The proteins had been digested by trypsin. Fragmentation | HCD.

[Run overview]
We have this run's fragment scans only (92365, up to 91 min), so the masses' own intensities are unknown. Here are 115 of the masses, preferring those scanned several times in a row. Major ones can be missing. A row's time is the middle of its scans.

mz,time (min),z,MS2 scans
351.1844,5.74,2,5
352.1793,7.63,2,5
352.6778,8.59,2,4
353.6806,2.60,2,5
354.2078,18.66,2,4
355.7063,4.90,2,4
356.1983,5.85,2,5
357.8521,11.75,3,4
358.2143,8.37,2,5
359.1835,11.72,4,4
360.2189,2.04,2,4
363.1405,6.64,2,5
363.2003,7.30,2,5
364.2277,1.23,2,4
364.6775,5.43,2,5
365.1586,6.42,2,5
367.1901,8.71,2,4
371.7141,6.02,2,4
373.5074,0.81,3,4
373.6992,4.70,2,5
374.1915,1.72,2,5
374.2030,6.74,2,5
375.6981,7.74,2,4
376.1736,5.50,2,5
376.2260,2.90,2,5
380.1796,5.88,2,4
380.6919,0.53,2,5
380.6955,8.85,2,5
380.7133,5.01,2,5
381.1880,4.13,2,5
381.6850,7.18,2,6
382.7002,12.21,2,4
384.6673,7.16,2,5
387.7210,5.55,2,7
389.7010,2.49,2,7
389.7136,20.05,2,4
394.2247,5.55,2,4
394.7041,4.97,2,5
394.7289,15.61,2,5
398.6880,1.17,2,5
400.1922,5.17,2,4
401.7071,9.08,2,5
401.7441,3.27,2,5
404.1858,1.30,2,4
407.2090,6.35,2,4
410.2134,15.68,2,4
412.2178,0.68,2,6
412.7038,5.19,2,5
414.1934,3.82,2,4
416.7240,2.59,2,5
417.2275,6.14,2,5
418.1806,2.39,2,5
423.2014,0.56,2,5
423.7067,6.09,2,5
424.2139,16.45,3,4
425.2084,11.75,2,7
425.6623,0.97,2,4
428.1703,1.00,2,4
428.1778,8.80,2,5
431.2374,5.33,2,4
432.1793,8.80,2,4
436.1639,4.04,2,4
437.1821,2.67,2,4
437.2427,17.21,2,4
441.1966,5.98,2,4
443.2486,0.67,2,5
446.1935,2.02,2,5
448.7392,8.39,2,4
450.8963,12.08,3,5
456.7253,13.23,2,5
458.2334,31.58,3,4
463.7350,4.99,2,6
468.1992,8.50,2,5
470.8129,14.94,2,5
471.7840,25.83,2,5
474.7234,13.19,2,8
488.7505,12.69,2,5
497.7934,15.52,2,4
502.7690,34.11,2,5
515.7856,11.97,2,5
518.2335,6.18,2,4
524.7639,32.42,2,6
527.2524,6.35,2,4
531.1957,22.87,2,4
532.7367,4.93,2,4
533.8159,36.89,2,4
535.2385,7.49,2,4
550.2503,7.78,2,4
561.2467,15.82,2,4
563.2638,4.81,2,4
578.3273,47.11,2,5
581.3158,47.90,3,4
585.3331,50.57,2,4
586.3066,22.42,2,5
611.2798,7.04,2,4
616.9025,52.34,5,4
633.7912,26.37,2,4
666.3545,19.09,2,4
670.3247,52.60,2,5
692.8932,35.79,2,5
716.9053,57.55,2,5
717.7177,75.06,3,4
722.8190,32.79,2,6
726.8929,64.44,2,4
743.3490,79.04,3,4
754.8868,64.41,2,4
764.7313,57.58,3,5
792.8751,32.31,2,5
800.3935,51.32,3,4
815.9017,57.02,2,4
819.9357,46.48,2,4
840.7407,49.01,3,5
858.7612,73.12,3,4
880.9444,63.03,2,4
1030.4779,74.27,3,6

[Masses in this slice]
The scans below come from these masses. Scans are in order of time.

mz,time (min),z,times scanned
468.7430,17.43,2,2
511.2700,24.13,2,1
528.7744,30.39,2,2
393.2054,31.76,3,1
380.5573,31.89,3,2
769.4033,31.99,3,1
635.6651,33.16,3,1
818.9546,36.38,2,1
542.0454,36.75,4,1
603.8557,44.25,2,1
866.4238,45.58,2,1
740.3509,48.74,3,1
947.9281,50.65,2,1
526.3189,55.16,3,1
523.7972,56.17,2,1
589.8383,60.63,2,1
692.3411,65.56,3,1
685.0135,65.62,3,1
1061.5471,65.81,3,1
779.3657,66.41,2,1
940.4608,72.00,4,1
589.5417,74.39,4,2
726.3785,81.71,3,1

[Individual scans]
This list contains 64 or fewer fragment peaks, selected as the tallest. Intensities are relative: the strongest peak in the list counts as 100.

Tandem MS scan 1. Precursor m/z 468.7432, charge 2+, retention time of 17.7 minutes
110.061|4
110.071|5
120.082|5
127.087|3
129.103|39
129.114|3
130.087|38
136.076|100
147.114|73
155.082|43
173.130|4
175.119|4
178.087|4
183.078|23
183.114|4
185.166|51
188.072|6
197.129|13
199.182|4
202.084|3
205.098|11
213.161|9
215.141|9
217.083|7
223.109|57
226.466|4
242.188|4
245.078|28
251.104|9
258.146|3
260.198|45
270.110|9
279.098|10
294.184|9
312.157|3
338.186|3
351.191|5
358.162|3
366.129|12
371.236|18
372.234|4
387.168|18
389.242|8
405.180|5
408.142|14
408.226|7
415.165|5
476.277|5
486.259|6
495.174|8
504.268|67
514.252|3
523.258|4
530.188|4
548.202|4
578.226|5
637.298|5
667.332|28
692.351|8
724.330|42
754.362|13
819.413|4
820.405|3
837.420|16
Suggested sequence: VLSNDNFK
Est. probability: 0.99
What each peak is: y_1 (147.114); y_2 (294.184); y_3 (408.226); y_4 (523.258); y_5 (637.298); y_6 (724.330); y_7 (837.420); b_2 (213.161); y_1-H2O (129.103); y_1-NH3 (130.087); a_2 (185.166); F immonium (120.082)

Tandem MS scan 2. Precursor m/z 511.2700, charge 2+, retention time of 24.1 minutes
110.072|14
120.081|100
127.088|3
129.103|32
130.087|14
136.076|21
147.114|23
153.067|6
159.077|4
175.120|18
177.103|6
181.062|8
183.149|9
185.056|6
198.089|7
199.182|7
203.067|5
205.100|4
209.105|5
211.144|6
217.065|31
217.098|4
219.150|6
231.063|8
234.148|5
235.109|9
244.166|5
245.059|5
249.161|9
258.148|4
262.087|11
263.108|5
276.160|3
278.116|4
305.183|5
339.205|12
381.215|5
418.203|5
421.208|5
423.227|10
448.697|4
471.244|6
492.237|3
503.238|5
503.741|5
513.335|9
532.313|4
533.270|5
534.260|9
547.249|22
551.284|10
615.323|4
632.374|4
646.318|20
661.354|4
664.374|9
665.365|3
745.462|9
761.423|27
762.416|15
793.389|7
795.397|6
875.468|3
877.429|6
Suggested sequence: GTMNVLTASK
Est. probability: 0.90
What each peak is: y_1 (147.114); y_2 (234.148); y_3 (305.183); b_2 (159.077); b_5 (503.238); y_1-H2O (129.103); y_1-NH3 (130.087); y_8-H2O^2+ (423.227)
Probably co-isolated: DDFVEQDR (2+), giving y_1 (175.120); b_2 (231.063); y_3 (418.203); y_4 (547.249); y_5 (646.318); y_6 (793.389)

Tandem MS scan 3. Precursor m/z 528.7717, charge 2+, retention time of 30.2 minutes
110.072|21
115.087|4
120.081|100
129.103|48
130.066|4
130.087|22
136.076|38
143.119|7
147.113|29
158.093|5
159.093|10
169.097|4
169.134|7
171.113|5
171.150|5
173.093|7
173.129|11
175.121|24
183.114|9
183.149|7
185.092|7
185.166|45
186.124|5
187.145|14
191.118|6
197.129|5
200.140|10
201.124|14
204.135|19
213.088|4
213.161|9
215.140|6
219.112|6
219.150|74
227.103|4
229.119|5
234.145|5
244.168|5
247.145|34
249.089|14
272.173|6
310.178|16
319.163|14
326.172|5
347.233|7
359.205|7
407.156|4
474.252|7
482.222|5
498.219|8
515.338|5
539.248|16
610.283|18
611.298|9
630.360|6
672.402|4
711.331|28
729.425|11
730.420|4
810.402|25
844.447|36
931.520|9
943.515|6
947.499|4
Suggested sequence: FVVTAGYDGK
Est. probability: 0.99
What each peak is: y_1 (147.113); y_2 (204.135); y_3 (319.163); y_4 (482.222); y_5 (539.248); y_6 (610.283); y_7 (711.331); y_8 (810.402); b_2 (247.145); y_1-H2O (129.103); y_1-NH3 (130.087); y_2-H2O (186.124); a_2 (219.150); int. TA (173.093); int. VT-CO (173.129); int. VT-H2O (183.114); int. VT (201.124); int. AGYD (407.156); F immonium (120.081); Y immonium (136.076)

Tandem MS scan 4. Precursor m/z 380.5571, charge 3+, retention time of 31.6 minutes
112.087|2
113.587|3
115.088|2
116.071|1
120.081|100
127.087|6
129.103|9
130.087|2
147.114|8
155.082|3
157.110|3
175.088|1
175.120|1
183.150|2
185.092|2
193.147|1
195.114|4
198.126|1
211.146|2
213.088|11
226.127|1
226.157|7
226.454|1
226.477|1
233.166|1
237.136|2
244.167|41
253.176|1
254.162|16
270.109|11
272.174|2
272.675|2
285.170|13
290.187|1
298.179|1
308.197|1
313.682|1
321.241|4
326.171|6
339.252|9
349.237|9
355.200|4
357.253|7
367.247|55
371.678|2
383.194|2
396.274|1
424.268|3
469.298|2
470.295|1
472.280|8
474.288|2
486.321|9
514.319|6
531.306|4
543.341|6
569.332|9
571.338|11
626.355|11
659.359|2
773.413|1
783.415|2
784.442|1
Suggested sequence: RPLFGPDLPK
Est. probability: 0.99
What each peak is: y_1 (147.114); y_2 (244.167); y_3 (357.253); y_4 (472.280); y_5 (569.332); y_5^2+ (285.170); y_6 (626.355); y_6^2+ (313.682); b_2 (254.162); b_3 (367.247); b_4 (514.319); b_5 (571.338); b_7 (783.415); y_1-H2O (129.103); y_1-NH3 (130.087); y_2-H2O (226.157); b_2-NH3 (237.136); b_3-H2O (349.237); b_3-H2O^2+ (175.120); a_3 (339.252); a_4 (486.321); a_5 (543.341); int. GP-CO (127.087); int. GP (155.082); int. PL-CO (183.150); int. PD-CO (185.092); int. PL (211.146); int. PD (213.088); int. GPD (270.109); int. PDL (326.171); int. GPDL (383.194); R-NH3 immonium (112.087); F immonium (120.081)

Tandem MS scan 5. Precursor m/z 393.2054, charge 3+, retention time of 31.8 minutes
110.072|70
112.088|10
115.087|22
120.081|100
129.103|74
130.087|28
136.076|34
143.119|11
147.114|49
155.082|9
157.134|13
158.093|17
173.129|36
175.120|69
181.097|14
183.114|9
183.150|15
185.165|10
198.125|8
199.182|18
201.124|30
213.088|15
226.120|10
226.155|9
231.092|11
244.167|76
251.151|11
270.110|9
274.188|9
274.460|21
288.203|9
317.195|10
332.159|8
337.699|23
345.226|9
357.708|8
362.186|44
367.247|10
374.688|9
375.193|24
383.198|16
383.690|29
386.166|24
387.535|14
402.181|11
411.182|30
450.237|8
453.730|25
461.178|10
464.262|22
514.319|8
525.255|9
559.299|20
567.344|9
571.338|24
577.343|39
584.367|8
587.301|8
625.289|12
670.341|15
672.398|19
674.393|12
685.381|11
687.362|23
Compared with scan 4, the neutral mass is about 37.94 Da heavier. Shared peaks include that scan's b_3, b_4, b_5, y_1 and y_2.
Suggested sequence: RPLFGPDLPK, carrying a calcium ion in place of two protons (+37.947 Da) at an undetermined site
Est. probability: 0.90
What each peak is: y_1 (147.114); y_2 (244.167); b_3 (367.247); b_4 (514.319); b_5 (571.338); b_7^2+ (411.182); y_1-H2O (129.103); y_1-NH3 (130.087); y_2-H2O (226.155); y_8-H2O^2+ (453.730); b_3-H2O^2+ (175.120); b_7-H2O^2+ (402.181); prec-NH3^3+ (387.535); R-NH3 immonium (112.088); F immonium (120.081)

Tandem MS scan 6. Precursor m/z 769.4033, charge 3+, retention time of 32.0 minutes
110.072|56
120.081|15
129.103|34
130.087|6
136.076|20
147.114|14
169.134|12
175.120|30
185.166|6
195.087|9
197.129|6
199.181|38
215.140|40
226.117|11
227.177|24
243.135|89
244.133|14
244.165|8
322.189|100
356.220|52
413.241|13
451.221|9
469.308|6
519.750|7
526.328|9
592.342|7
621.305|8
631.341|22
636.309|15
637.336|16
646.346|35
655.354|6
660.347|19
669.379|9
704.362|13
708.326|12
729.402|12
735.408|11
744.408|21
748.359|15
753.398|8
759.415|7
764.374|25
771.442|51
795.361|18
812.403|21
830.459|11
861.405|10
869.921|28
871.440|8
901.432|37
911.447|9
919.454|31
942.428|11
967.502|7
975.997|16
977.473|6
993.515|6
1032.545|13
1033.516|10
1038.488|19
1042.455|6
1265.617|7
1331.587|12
Suggested sequence: IELLVDKTENLHHQAQDFR
Est. probability: 0.99
What each peak is: y_1 (175.120); y_2 (322.189); y_5 (636.309); y_6 (764.374); y_7 (901.432); y_7^2+ (451.221); y_8 (1038.488); y_8^2+ (519.750); y_10 (1265.617); y_12^2+ (748.359); y_13^2+ (812.403); y_14^2+ (869.921); y_15^2+ (919.454); y_16^2+ (975.997); y_17^2+ (1032.545); b_2 (243.135); b_3 (356.220); b_4 (469.308); y_14-NH3^2+ (861.405); a_2 (215.140); H immonium (110.072); F immonium (120.081)
Probably co-isolated: LLEGEDAHLSSSQFSSGSQSSR (3+), giving b_2 (227.177); b_4 (413.241); y_7 (708.326); y_8 (795.361); y_9 (942.428); y_13 (1331.587)

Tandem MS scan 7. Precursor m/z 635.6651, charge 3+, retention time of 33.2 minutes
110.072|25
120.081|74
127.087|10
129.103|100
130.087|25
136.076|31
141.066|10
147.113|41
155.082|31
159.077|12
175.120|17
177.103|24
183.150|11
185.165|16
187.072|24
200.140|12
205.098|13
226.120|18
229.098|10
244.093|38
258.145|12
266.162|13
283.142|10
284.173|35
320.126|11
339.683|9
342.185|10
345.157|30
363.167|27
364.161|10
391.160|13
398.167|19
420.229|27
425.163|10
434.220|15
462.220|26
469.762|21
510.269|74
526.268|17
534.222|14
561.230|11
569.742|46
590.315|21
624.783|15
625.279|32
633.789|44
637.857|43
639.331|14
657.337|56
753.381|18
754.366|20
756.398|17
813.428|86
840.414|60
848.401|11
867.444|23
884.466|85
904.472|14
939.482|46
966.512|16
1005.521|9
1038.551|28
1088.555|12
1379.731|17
Suggested sequence: PGAGDKPMIVVSYKGEEK
Est. probability: 0.99
What each peak is: y_1 (147.113); y_4 (462.220); y_5 (590.315); y_6 (753.381); y_7 (840.414); y_8 (939.482); y_9 (1038.551); y_12 (1379.731); y_17^2+ (904.472); b_2 (155.082); b_3 (226.120); b_4 (283.142); b_5 (398.167); b_6 (526.268); b_8 (754.366); b_9 (867.444); b_9^2+ (434.220); b_10 (966.512); y_1-H2O (129.103); y_1-NH3 (130.087); y_2-H2O (258.145); a_2 (127.087); int. AGD (244.093); int. PMI (342.185); Y immonium (136.076)

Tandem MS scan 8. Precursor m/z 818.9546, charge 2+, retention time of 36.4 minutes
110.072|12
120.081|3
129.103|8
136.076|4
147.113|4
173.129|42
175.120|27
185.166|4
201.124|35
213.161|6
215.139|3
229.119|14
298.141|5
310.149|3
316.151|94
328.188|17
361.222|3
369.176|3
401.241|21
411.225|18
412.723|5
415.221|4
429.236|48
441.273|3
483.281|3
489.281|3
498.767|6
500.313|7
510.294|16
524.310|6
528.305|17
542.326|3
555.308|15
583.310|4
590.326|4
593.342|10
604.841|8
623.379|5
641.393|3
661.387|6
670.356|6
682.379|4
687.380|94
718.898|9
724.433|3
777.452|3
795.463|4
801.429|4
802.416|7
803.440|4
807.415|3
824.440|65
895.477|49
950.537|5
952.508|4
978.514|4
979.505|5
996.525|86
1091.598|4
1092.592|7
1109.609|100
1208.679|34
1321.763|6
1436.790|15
Suggested sequence: TVDLVLTAHPTQSVR
Est. probability: 0.99
What each peak is: y_1 (175.120); y_3 (361.222); y_4 (489.281); y_5 (590.326); y_6 (687.380); y_7 (824.440); y_7^2+ (412.723); y_8 (895.477); y_9 (996.525); y_9^2+ (498.767); y_10 (1109.609); y_10^2+ (555.308); y_11 (1208.679); y_11^2+ (604.841); y_12 (1321.763); y_12^2+ (661.387); y_13 (1436.790); y_13^2+ (718.898); b_2 (201.124); b_3 (316.151); b_4 (429.236); b_5 (528.305); b_6 (641.393); b_9 (950.537); y_6-NH3 (670.356); y_7-NH3 (807.415); y_9-H2O (978.514); y_9-NH3 (979.505); y_10-H2O (1091.598); y_10-NH3 (1092.592); b_3-H2O (298.141); b_4-H2O (411.225); b_5-H2O (510.294); b_6-H2O (623.379); b_7-H2O (724.433); b_8-H2O (795.463); a_2 (173.129); a_4 (401.241); int. LV-CO (185.166); int. LV (213.161); int. LT (215.139); int. DL (229.119); int. VDL (328.188); int. DLVL (441.273); H immonium (110.072)

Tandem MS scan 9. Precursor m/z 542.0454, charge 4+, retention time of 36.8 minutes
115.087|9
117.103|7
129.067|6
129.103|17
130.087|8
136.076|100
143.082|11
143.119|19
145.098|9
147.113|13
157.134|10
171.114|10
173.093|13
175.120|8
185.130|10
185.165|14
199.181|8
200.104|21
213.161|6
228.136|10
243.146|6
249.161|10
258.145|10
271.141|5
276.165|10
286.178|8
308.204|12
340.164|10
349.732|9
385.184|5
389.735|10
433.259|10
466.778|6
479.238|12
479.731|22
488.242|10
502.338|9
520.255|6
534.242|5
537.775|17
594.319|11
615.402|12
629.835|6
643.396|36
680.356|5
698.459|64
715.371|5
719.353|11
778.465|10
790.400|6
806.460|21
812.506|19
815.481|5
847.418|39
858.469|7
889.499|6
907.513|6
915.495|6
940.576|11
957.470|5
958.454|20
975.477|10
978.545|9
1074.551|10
Suggested sequence: YLRPLYTALVQGAGKEEEK
Est. probability: 0.99
What each peak is: y_1 (147.113); y_4 (534.242); y_6 (719.353); y_7 (790.400); y_8 (847.418); y_9 (975.477); y_9^2+ (488.242); y_10 (1074.551); y_10^2+ (537.775); y_11^2+ (594.319); y_12^2+ (629.835); y_13^2+ (680.356); b_3 (433.259); b_5 (643.396); b_6 (806.460); b_7 (907.513); b_8 (978.545); y_1-H2O (129.103); y_1-NH3 (130.087); y_2-H2O (258.145); y_9-H2O (957.470); y_9-NH3 (958.454); y_9-H2O^2+ (479.238); y_9-NH3^2+ (479.731); b_7-H2O (889.499); a_2 (249.161); a_5 (615.402); a_6 (778.465); int. GA (129.067); int. TA-CO (145.098); int. AL-CO (157.134); int. TA (173.093); int. AL (185.130); int. LV-CO (185.165); int. LV (213.161); int. VQ (228.136); int. TAL (286.178); Y immonium (136.076)

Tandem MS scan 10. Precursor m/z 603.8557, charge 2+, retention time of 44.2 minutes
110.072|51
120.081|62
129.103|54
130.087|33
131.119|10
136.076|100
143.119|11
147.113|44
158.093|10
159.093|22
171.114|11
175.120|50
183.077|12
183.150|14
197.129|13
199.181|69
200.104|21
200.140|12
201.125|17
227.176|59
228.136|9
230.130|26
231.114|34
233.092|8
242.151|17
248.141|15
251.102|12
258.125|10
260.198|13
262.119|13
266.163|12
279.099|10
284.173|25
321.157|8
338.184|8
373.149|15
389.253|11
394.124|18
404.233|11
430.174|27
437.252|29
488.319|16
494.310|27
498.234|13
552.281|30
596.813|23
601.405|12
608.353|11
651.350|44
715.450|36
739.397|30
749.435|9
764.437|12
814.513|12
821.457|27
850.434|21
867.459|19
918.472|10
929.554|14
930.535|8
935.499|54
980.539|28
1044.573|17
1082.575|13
Suggested sequence: LLLQMNPIHK
Est. probability: 0.99
What each peak is: y_1 (147.113); y_2 (284.173); y_4 (494.310); y_5 (608.353); y_6 (739.397); y_7 (867.459); y_8 (980.539); b_2 (227.176); y_1-H2O (129.103); y_1-NH3 (130.087); y_2-H2O (266.163); y_7-NH3 (850.434); a_2 (199.181); H immonium (110.072)

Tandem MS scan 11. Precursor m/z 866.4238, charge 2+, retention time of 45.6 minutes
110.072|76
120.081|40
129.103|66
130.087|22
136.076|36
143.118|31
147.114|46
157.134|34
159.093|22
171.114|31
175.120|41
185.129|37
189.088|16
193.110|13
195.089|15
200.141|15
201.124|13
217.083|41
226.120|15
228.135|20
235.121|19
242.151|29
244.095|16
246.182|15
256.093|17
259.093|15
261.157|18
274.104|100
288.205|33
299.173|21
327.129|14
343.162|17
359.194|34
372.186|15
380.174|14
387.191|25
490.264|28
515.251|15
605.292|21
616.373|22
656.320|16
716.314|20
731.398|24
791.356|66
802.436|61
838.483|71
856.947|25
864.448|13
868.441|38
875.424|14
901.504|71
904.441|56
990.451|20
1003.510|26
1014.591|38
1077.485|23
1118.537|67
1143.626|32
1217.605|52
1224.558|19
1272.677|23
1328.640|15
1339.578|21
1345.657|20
Suggested sequence: SEGLQVDVLGEDTQNK
Est. probability: 0.99
What each peak is: y_1 (147.114); y_2 (261.157); y_4 (490.264); y_5 (605.292); y_7 (791.356); y_8 (904.441); y_9 (1003.510); y_10 (1118.537); y_11 (1217.605); y_12 (1345.657); b_2 (217.083); b_3 (274.104); b_4 (387.191); b_5 (515.251); y_1-H2O (129.103); y_1-NH3 (130.087); y_3-NH3 (372.186); y_12-NH3 (1328.640); b_3-H2O (256.093); a_2 (189.088); a_4 (359.194); int. GLQ (299.173); int. QVD (343.162)

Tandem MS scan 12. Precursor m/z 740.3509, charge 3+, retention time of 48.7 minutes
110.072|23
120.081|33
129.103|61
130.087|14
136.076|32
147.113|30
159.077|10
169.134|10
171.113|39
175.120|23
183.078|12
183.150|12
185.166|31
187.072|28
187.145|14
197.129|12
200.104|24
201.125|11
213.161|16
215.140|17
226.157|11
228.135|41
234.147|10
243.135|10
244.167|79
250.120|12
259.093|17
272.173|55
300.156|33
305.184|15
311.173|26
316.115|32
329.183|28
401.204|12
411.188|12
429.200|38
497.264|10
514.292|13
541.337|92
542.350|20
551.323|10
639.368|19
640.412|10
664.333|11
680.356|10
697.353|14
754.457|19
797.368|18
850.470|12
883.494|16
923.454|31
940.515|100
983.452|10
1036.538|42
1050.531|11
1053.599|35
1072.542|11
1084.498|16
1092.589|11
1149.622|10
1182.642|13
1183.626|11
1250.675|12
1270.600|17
Suggested sequence: not identified

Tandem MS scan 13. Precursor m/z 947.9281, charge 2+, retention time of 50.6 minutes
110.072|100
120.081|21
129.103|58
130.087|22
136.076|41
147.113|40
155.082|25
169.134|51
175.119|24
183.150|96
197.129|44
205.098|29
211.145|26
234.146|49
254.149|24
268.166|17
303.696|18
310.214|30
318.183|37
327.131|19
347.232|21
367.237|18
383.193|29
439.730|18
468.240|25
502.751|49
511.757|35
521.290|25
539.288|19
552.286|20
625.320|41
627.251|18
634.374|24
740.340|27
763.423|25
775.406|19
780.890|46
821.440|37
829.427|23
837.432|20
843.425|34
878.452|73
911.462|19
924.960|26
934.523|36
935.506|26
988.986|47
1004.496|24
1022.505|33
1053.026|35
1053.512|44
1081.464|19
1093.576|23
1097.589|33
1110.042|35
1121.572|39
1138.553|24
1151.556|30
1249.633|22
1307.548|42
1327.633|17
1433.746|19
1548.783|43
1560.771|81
Suggested sequence: GFIVGNPETNDYYDYK
Est. probability: 0.90
What each peak is: y_1 (147.113); y_10 (1307.548); b_2 (205.098); b_3 (318.183); y_1-H2O (129.103); y_1-NH3 (130.087); F immonium (120.081); Y immonium (136.076)

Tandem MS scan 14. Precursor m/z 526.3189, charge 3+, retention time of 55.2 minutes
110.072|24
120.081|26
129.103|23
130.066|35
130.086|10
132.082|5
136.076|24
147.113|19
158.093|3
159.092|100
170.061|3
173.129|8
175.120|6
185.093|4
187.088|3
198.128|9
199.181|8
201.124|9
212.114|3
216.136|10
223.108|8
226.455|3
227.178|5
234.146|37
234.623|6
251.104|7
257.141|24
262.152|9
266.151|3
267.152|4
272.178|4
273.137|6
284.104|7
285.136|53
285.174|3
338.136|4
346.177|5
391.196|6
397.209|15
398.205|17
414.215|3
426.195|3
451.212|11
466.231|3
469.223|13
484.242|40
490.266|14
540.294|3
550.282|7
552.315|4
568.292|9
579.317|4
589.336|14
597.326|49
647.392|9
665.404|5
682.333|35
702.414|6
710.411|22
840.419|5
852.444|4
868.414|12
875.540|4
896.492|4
Suggested sequence: SILHTIPLIVVESR
Est. probability: 0.90
What each peak is: y_1 (175.120); y_2 (262.152); y_3 (391.196); y_4 (490.266); y_5 (589.336); y_6 (702.414); b_2 (201.124); b_5 (552.315); b_6 (665.404); b_8 (875.540); y_1-NH3 (158.093); b_6-H2O (647.392); a_2 (173.129); H immonium (110.072)

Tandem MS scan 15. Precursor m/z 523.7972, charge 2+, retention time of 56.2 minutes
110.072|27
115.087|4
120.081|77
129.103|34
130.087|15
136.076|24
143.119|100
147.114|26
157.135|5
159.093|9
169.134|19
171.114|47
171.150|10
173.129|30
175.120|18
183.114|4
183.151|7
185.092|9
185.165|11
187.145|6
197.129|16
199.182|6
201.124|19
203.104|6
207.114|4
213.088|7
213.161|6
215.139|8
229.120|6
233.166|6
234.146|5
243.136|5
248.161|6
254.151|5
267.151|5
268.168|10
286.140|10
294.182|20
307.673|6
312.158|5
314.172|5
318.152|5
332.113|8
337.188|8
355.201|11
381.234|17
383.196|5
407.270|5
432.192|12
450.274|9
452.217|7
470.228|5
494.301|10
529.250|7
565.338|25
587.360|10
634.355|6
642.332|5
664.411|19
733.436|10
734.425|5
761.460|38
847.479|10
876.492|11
Suggested sequence: GLDPVASIFK
Est. probability: 0.98
What each peak is: y_1 (147.114); y_2 (294.182); y_3 (407.270); y_4 (494.301); y_5 (565.338); y_6 (664.411); y_7 (761.460); y_7^2+ (381.234); y_8 (876.492); b_2 (171.114); b_3 (286.140); b_4 (383.196); y_1-H2O (129.103); y_1-NH3 (130.087); a_2 (143.119); a_4 (355.201); int. PV-CO (169.134); int. SI-CO (173.129); int. SI-H2O (183.114); int. DP-CO (185.092); int. PV (197.129); int. SI (201.124); int. DP (213.088); int. LD (229.120); int. PVA (268.168); int. DPV (312.158); F immonium (120.081)

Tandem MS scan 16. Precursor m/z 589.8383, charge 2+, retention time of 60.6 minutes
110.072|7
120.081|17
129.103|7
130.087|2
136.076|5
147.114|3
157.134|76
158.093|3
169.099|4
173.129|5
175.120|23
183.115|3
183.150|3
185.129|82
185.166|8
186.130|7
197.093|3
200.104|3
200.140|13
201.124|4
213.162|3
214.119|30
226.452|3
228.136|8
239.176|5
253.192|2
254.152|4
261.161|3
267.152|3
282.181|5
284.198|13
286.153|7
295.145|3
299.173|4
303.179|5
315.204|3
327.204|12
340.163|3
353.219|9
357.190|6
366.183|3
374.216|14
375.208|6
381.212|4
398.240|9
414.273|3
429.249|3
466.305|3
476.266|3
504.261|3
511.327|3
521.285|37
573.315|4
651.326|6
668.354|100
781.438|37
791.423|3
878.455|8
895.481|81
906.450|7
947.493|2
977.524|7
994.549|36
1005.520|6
Suggested sequence: ALVNIFFAQR
Est. probability: 0.99
What each peak is: y_1 (175.120); y_2 (303.179); y_3 (374.216); y_4 (521.285); y_5 (668.354); y_6 (781.438); y_7 (895.481); y_8 (994.549); b_2 (185.129); b_3 (284.198); b_4 (398.240); b_5 (511.327); y_1-NH3 (158.093); y_2-NH3 (286.153); y_3-NH3 (357.190); y_4-NH3 (504.261); y_5-NH3 (651.326); y_7-NH3 (878.455); y_8-NH3 (977.524); b_4-NH3 (381.212); a_2 (157.134); int. LV-CO (185.166); int. AQ (200.104); int. NI-CO (200.140); int. LV (213.162); int. VN (214.119); int. NI (228.136); int. IF (261.161); int. FF-CO (267.152); int. FF (295.145); int. LVN (327.204); int. FFA (366.183); F immonium (120.081)

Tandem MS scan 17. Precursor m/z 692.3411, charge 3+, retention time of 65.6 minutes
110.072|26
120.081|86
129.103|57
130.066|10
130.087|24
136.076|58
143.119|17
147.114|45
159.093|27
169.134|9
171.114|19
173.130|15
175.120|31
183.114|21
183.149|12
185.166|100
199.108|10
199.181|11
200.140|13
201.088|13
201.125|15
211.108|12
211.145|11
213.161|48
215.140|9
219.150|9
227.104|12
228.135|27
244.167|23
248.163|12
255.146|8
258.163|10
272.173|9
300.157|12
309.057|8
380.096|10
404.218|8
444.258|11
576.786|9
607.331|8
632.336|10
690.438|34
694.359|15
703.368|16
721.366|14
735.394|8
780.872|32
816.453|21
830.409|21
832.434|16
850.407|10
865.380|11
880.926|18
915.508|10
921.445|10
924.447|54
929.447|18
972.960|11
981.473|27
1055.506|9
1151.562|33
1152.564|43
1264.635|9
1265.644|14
Suggested sequence: LNSTVLEEFVAENYTAPR + a sodium ion in place of a proton (+21.982 Da) (site open)
Est. probability: 0.90
What each peak is: y_1 (175.120); y_2 (272.173); y_4 (444.258); y_6 (721.366); y_7 (850.407); y_8 (921.445); y_13^2+ (780.872); y_14^2+ (830.409); y_15^2+ (880.926); y_16^2+ (924.447); y_17^2+ (981.473); b_2 (228.135); b_9 (1055.506); y_2-NH3 (255.146); y_17-NH3^2+ (972.960); b_2-NH3 (211.108); a_2 (200.140); int. VAE (300.157); F immonium (120.081); Y immonium (136.076)

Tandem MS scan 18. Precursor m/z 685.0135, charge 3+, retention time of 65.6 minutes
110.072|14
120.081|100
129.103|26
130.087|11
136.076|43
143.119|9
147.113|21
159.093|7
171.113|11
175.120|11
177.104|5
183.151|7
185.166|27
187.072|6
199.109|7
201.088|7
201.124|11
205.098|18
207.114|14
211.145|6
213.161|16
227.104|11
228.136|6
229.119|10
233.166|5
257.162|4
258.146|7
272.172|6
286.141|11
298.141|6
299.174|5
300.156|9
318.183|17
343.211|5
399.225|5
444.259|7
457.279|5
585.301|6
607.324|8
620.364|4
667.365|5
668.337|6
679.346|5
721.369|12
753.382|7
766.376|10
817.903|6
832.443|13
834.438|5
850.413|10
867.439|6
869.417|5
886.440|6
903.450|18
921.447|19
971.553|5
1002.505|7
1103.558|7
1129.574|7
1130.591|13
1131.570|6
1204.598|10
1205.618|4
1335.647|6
Against scan 17, this peptide measures about 21.98 Da lighter. The peaks in common include scan 17's b_2, y_1, y_2, y_4, y_6, y_7 and y_8.
Suggested sequence: LNSTVLEEFVAENYTAPR
Est. probability: 0.99
What each peak is: y_1 (175.120); y_2 (272.172); y_3 (343.211); y_4 (444.259); y_5 (607.324); y_6 (721.369); y_7 (850.413); y_8 (921.447); b_2 (228.136); y_9-H2O (1002.505); b_3-NH3 (298.141); prec-NH3^3+ (679.346); int. VAE (300.156); int. FVA (318.183); F immonium (120.081); Y immonium (136.076)

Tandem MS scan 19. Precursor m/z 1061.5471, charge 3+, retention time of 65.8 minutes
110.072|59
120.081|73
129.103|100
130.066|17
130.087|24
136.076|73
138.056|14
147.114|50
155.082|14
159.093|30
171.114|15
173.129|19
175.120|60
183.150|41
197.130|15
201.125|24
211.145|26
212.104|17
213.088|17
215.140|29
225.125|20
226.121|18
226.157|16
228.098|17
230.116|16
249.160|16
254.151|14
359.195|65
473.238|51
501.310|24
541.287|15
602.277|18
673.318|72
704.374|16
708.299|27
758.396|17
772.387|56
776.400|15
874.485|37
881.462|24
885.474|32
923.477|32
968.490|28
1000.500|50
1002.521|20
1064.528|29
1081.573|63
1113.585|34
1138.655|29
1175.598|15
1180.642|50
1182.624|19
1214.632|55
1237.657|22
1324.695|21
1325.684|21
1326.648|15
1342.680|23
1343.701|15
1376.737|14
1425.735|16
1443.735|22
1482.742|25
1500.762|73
Suggested sequence: SWDGPKPISIVGSTGSIGTQTLDIVAENPDK
Est. probability: 0.99
What each peak is: y_1 (147.114); y_3 (359.195); y_4 (473.238); y_5 (602.277); y_6 (673.318); y_7 (772.387); y_8 (885.474); y_9 (1000.500); y_10 (1113.585); y_11 (1214.632); y_12 (1342.680); y_13 (1443.735); y_14 (1500.762); b_8 (881.462); b_9 (968.490); b_10 (1081.573); b_10^2+ (541.287); b_11 (1180.642); b_12 (1237.657); b_13 (1324.695); b_14 (1425.735); y_1-H2O (129.103); y_1-NH3 (130.087); b_14-H2O^2+ (704.374); b_16-H2O^2+ (776.400); int. GP (155.082); int. IG (171.114); int. IS-CO (173.129); int. PI-CO (183.150); int. TL-H2O (197.130); int. IS (201.125); int. PI (211.145); int. NP (212.104); int. PD (213.088); int. TL (215.140); int. PK (226.157); int. TQ (230.116); W immonium (159.093)

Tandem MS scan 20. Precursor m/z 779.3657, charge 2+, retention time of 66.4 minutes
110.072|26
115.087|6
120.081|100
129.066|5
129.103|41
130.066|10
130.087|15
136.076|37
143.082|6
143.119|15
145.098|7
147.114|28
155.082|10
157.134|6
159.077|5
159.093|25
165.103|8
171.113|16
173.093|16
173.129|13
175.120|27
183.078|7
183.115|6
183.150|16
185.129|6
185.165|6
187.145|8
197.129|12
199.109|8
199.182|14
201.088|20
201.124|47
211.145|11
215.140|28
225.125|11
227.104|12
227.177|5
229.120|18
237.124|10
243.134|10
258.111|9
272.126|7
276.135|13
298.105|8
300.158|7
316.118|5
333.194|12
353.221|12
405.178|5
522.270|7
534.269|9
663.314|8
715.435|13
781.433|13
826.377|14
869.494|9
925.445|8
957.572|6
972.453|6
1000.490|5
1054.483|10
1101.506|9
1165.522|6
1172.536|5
Suggested sequence: DIFQEVYESNWK
Est. probability: 0.99
What each peak is: y_1 (147.114); y_2 (333.194); y_4 (534.269); y_5 (663.314); y_6 (826.377); y_7 (925.445); y_8 (1054.483); b_2 (229.120); y_1-H2O (129.103); y_1-NH3 (130.087); y_6-NH3^2+ (405.178); y_9-NH3 (1165.522); a_2 (201.124); F immonium (120.081); Y immonium (136.076); W immonium (159.093)

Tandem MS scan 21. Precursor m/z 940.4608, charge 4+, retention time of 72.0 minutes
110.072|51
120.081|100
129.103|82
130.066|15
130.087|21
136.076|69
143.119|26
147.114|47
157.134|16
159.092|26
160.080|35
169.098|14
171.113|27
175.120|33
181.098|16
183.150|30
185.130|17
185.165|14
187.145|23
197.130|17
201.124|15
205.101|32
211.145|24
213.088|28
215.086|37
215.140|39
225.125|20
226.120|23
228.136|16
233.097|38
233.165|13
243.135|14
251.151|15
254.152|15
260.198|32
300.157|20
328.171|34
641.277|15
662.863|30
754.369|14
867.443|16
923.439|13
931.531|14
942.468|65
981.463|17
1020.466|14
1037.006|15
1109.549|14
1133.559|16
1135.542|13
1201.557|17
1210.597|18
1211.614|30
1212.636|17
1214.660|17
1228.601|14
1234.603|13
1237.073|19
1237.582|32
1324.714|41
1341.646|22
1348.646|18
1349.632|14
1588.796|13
Suggested sequence: IFQIHTGKMTLSDDVNLEEFVMTKDEFSGADIK
Est. probability: 0.90
What each peak is: y_1 (147.114); y_2 (260.198); y_9 (981.463); y_10 (1109.549); y_11 (1210.597); y_12 (1341.646); y_16^2+ (923.439); y_18^2+ (1037.006); y_21^2+ (1201.557); y_1-H2O (129.103); y_1-NH3 (130.087); y_5-H2O^2+ (243.135); y_20-NH3^2+ (1135.542); a_2 (233.165); int. ADI (300.157); H immonium (110.072); F immonium (120.081)

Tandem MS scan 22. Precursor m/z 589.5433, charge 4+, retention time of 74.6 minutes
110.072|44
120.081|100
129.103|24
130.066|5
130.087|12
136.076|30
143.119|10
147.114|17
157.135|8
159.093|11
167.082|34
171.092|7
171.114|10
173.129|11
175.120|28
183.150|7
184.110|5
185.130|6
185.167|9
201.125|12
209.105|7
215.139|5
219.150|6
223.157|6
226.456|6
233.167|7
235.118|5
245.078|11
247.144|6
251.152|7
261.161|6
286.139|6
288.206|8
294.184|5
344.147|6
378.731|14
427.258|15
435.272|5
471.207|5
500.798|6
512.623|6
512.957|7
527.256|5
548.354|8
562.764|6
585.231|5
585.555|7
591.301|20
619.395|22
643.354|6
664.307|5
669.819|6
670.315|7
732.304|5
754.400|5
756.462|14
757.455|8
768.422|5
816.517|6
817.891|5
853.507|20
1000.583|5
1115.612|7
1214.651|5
Suggested sequence: (-17.03)-QM(+15.99)DEVFAHLAVDFPHALFLR
Est. probability: 0.99
What each peak is: y_1 (175.120); y_2 (288.206); y_3 (435.272); y_4 (548.354); y_5 (619.395); y_6 (756.462); y_6^2+ (378.731); y_7 (853.507); y_7^2+ (427.258); y_8 (1000.583); y_8^2+ (500.798); y_9 (1115.612); y_10 (1214.651); y_11^2+ (643.354); y_13^2+ (768.422); y_13^3+ (512.623); int. AV-CO (143.119); int. LA-CO (157.135); int. AV (171.114); int. LA (185.130); int. AH (209.105); int. VF-CO (219.150); int. HL-CO (223.157); int. LF-CO (233.167); int. DE (245.078); int. VF (247.144); int. HL (251.152); int. LF (261.161); int. AVD (286.139); int. DEV (344.147); H immonium (110.072); F immonium (120.081); y_13^3+ iso1 (512.957)

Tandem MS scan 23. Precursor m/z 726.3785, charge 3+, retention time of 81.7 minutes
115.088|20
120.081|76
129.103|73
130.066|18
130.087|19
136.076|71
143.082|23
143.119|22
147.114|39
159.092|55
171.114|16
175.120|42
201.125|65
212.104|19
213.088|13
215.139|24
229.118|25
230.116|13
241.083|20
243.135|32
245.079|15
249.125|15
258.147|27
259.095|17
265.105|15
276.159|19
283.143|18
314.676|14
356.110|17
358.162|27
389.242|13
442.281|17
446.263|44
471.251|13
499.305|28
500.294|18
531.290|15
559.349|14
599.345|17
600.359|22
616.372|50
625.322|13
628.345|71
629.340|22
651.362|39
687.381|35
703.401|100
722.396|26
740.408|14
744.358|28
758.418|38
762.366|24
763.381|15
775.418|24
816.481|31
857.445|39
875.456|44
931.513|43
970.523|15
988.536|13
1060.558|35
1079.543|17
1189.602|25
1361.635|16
Suggested sequence: EFKIDELLEEDLSGLGLEK
Est. probability: 0.99
What each peak is: y_1 (147.114); y_2 (276.159); y_3 (389.242); y_4 (446.263); y_5 (559.349); y_6 (616.372); y_7 (703.401); y_8 (816.481); y_9 (931.513); y_10 (1060.558); y_11 (1189.602); b_6 (762.366); b_7 (875.456); b_8 (988.536); y_1-H2O (129.103); y_1-NH3 (130.087); y_2-H2O (258.147); y_6-NH3 (599.345); b_4-H2O (500.294); b_6-H2O (744.358); b_7-H2O (857.445); b_8-H2O (970.523); a_2 (249.125); int. GL-CO (143.119); int. GL (171.114); int. LS (201.125); int. EL-CO (215.139); int. ID (229.118); int. EE-H2O (241.083); int. EL (243.135); int. DE (245.079); int. EE (259.095); int. IDE (358.162); F immonium (120.081)

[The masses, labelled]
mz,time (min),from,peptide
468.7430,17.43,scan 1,VLSNDNFK
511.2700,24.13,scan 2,GTMNVLTASK
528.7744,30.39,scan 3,FVVTAGYDGK
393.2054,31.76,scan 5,"RPLFGPDLPK, carrying a calcium ion in place of two protons (+37.947 Da) at an undetermined site"
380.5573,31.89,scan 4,RPLFGPDLPK
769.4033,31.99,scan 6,IELLVDKTENLHHQAQDFR
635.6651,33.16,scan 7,PGAGDKPMIVVSYKGEEK
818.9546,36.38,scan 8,TVDLVLTAHPTQSVR
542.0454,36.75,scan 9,YLRPLYTALVQGAGKEEEK
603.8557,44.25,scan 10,LLLQMNPIHK
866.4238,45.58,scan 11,SEGLQVDVLGEDTQNK
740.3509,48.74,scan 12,unassigned
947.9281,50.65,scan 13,GFIVGNPETNDYYDYK
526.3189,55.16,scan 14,SILHTIPLIVVESR
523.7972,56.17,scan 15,GLDPVASIFK
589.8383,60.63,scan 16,ALVNIFFAQR
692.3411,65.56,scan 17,LNSTVLEEFVAENYTAPR with a sodium ion in place of a proton (+21.982 Da) (unlocalised)
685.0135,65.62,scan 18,LNSTVLEEFVAENYTAPR
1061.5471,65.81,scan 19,SWDGPKPISIVGSTGSIGTQTLDIVAENPDK
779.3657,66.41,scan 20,DIFQEVYESNWK
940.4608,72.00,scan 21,IFQIHTGKMTLSDDVNLEEFVMTKDEFSGADIK
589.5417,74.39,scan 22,(-17.03)-QM(+15.99)DEVFAHLAVDFPHALFLR
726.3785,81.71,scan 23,EFKIDELLEEDLSGLGLEK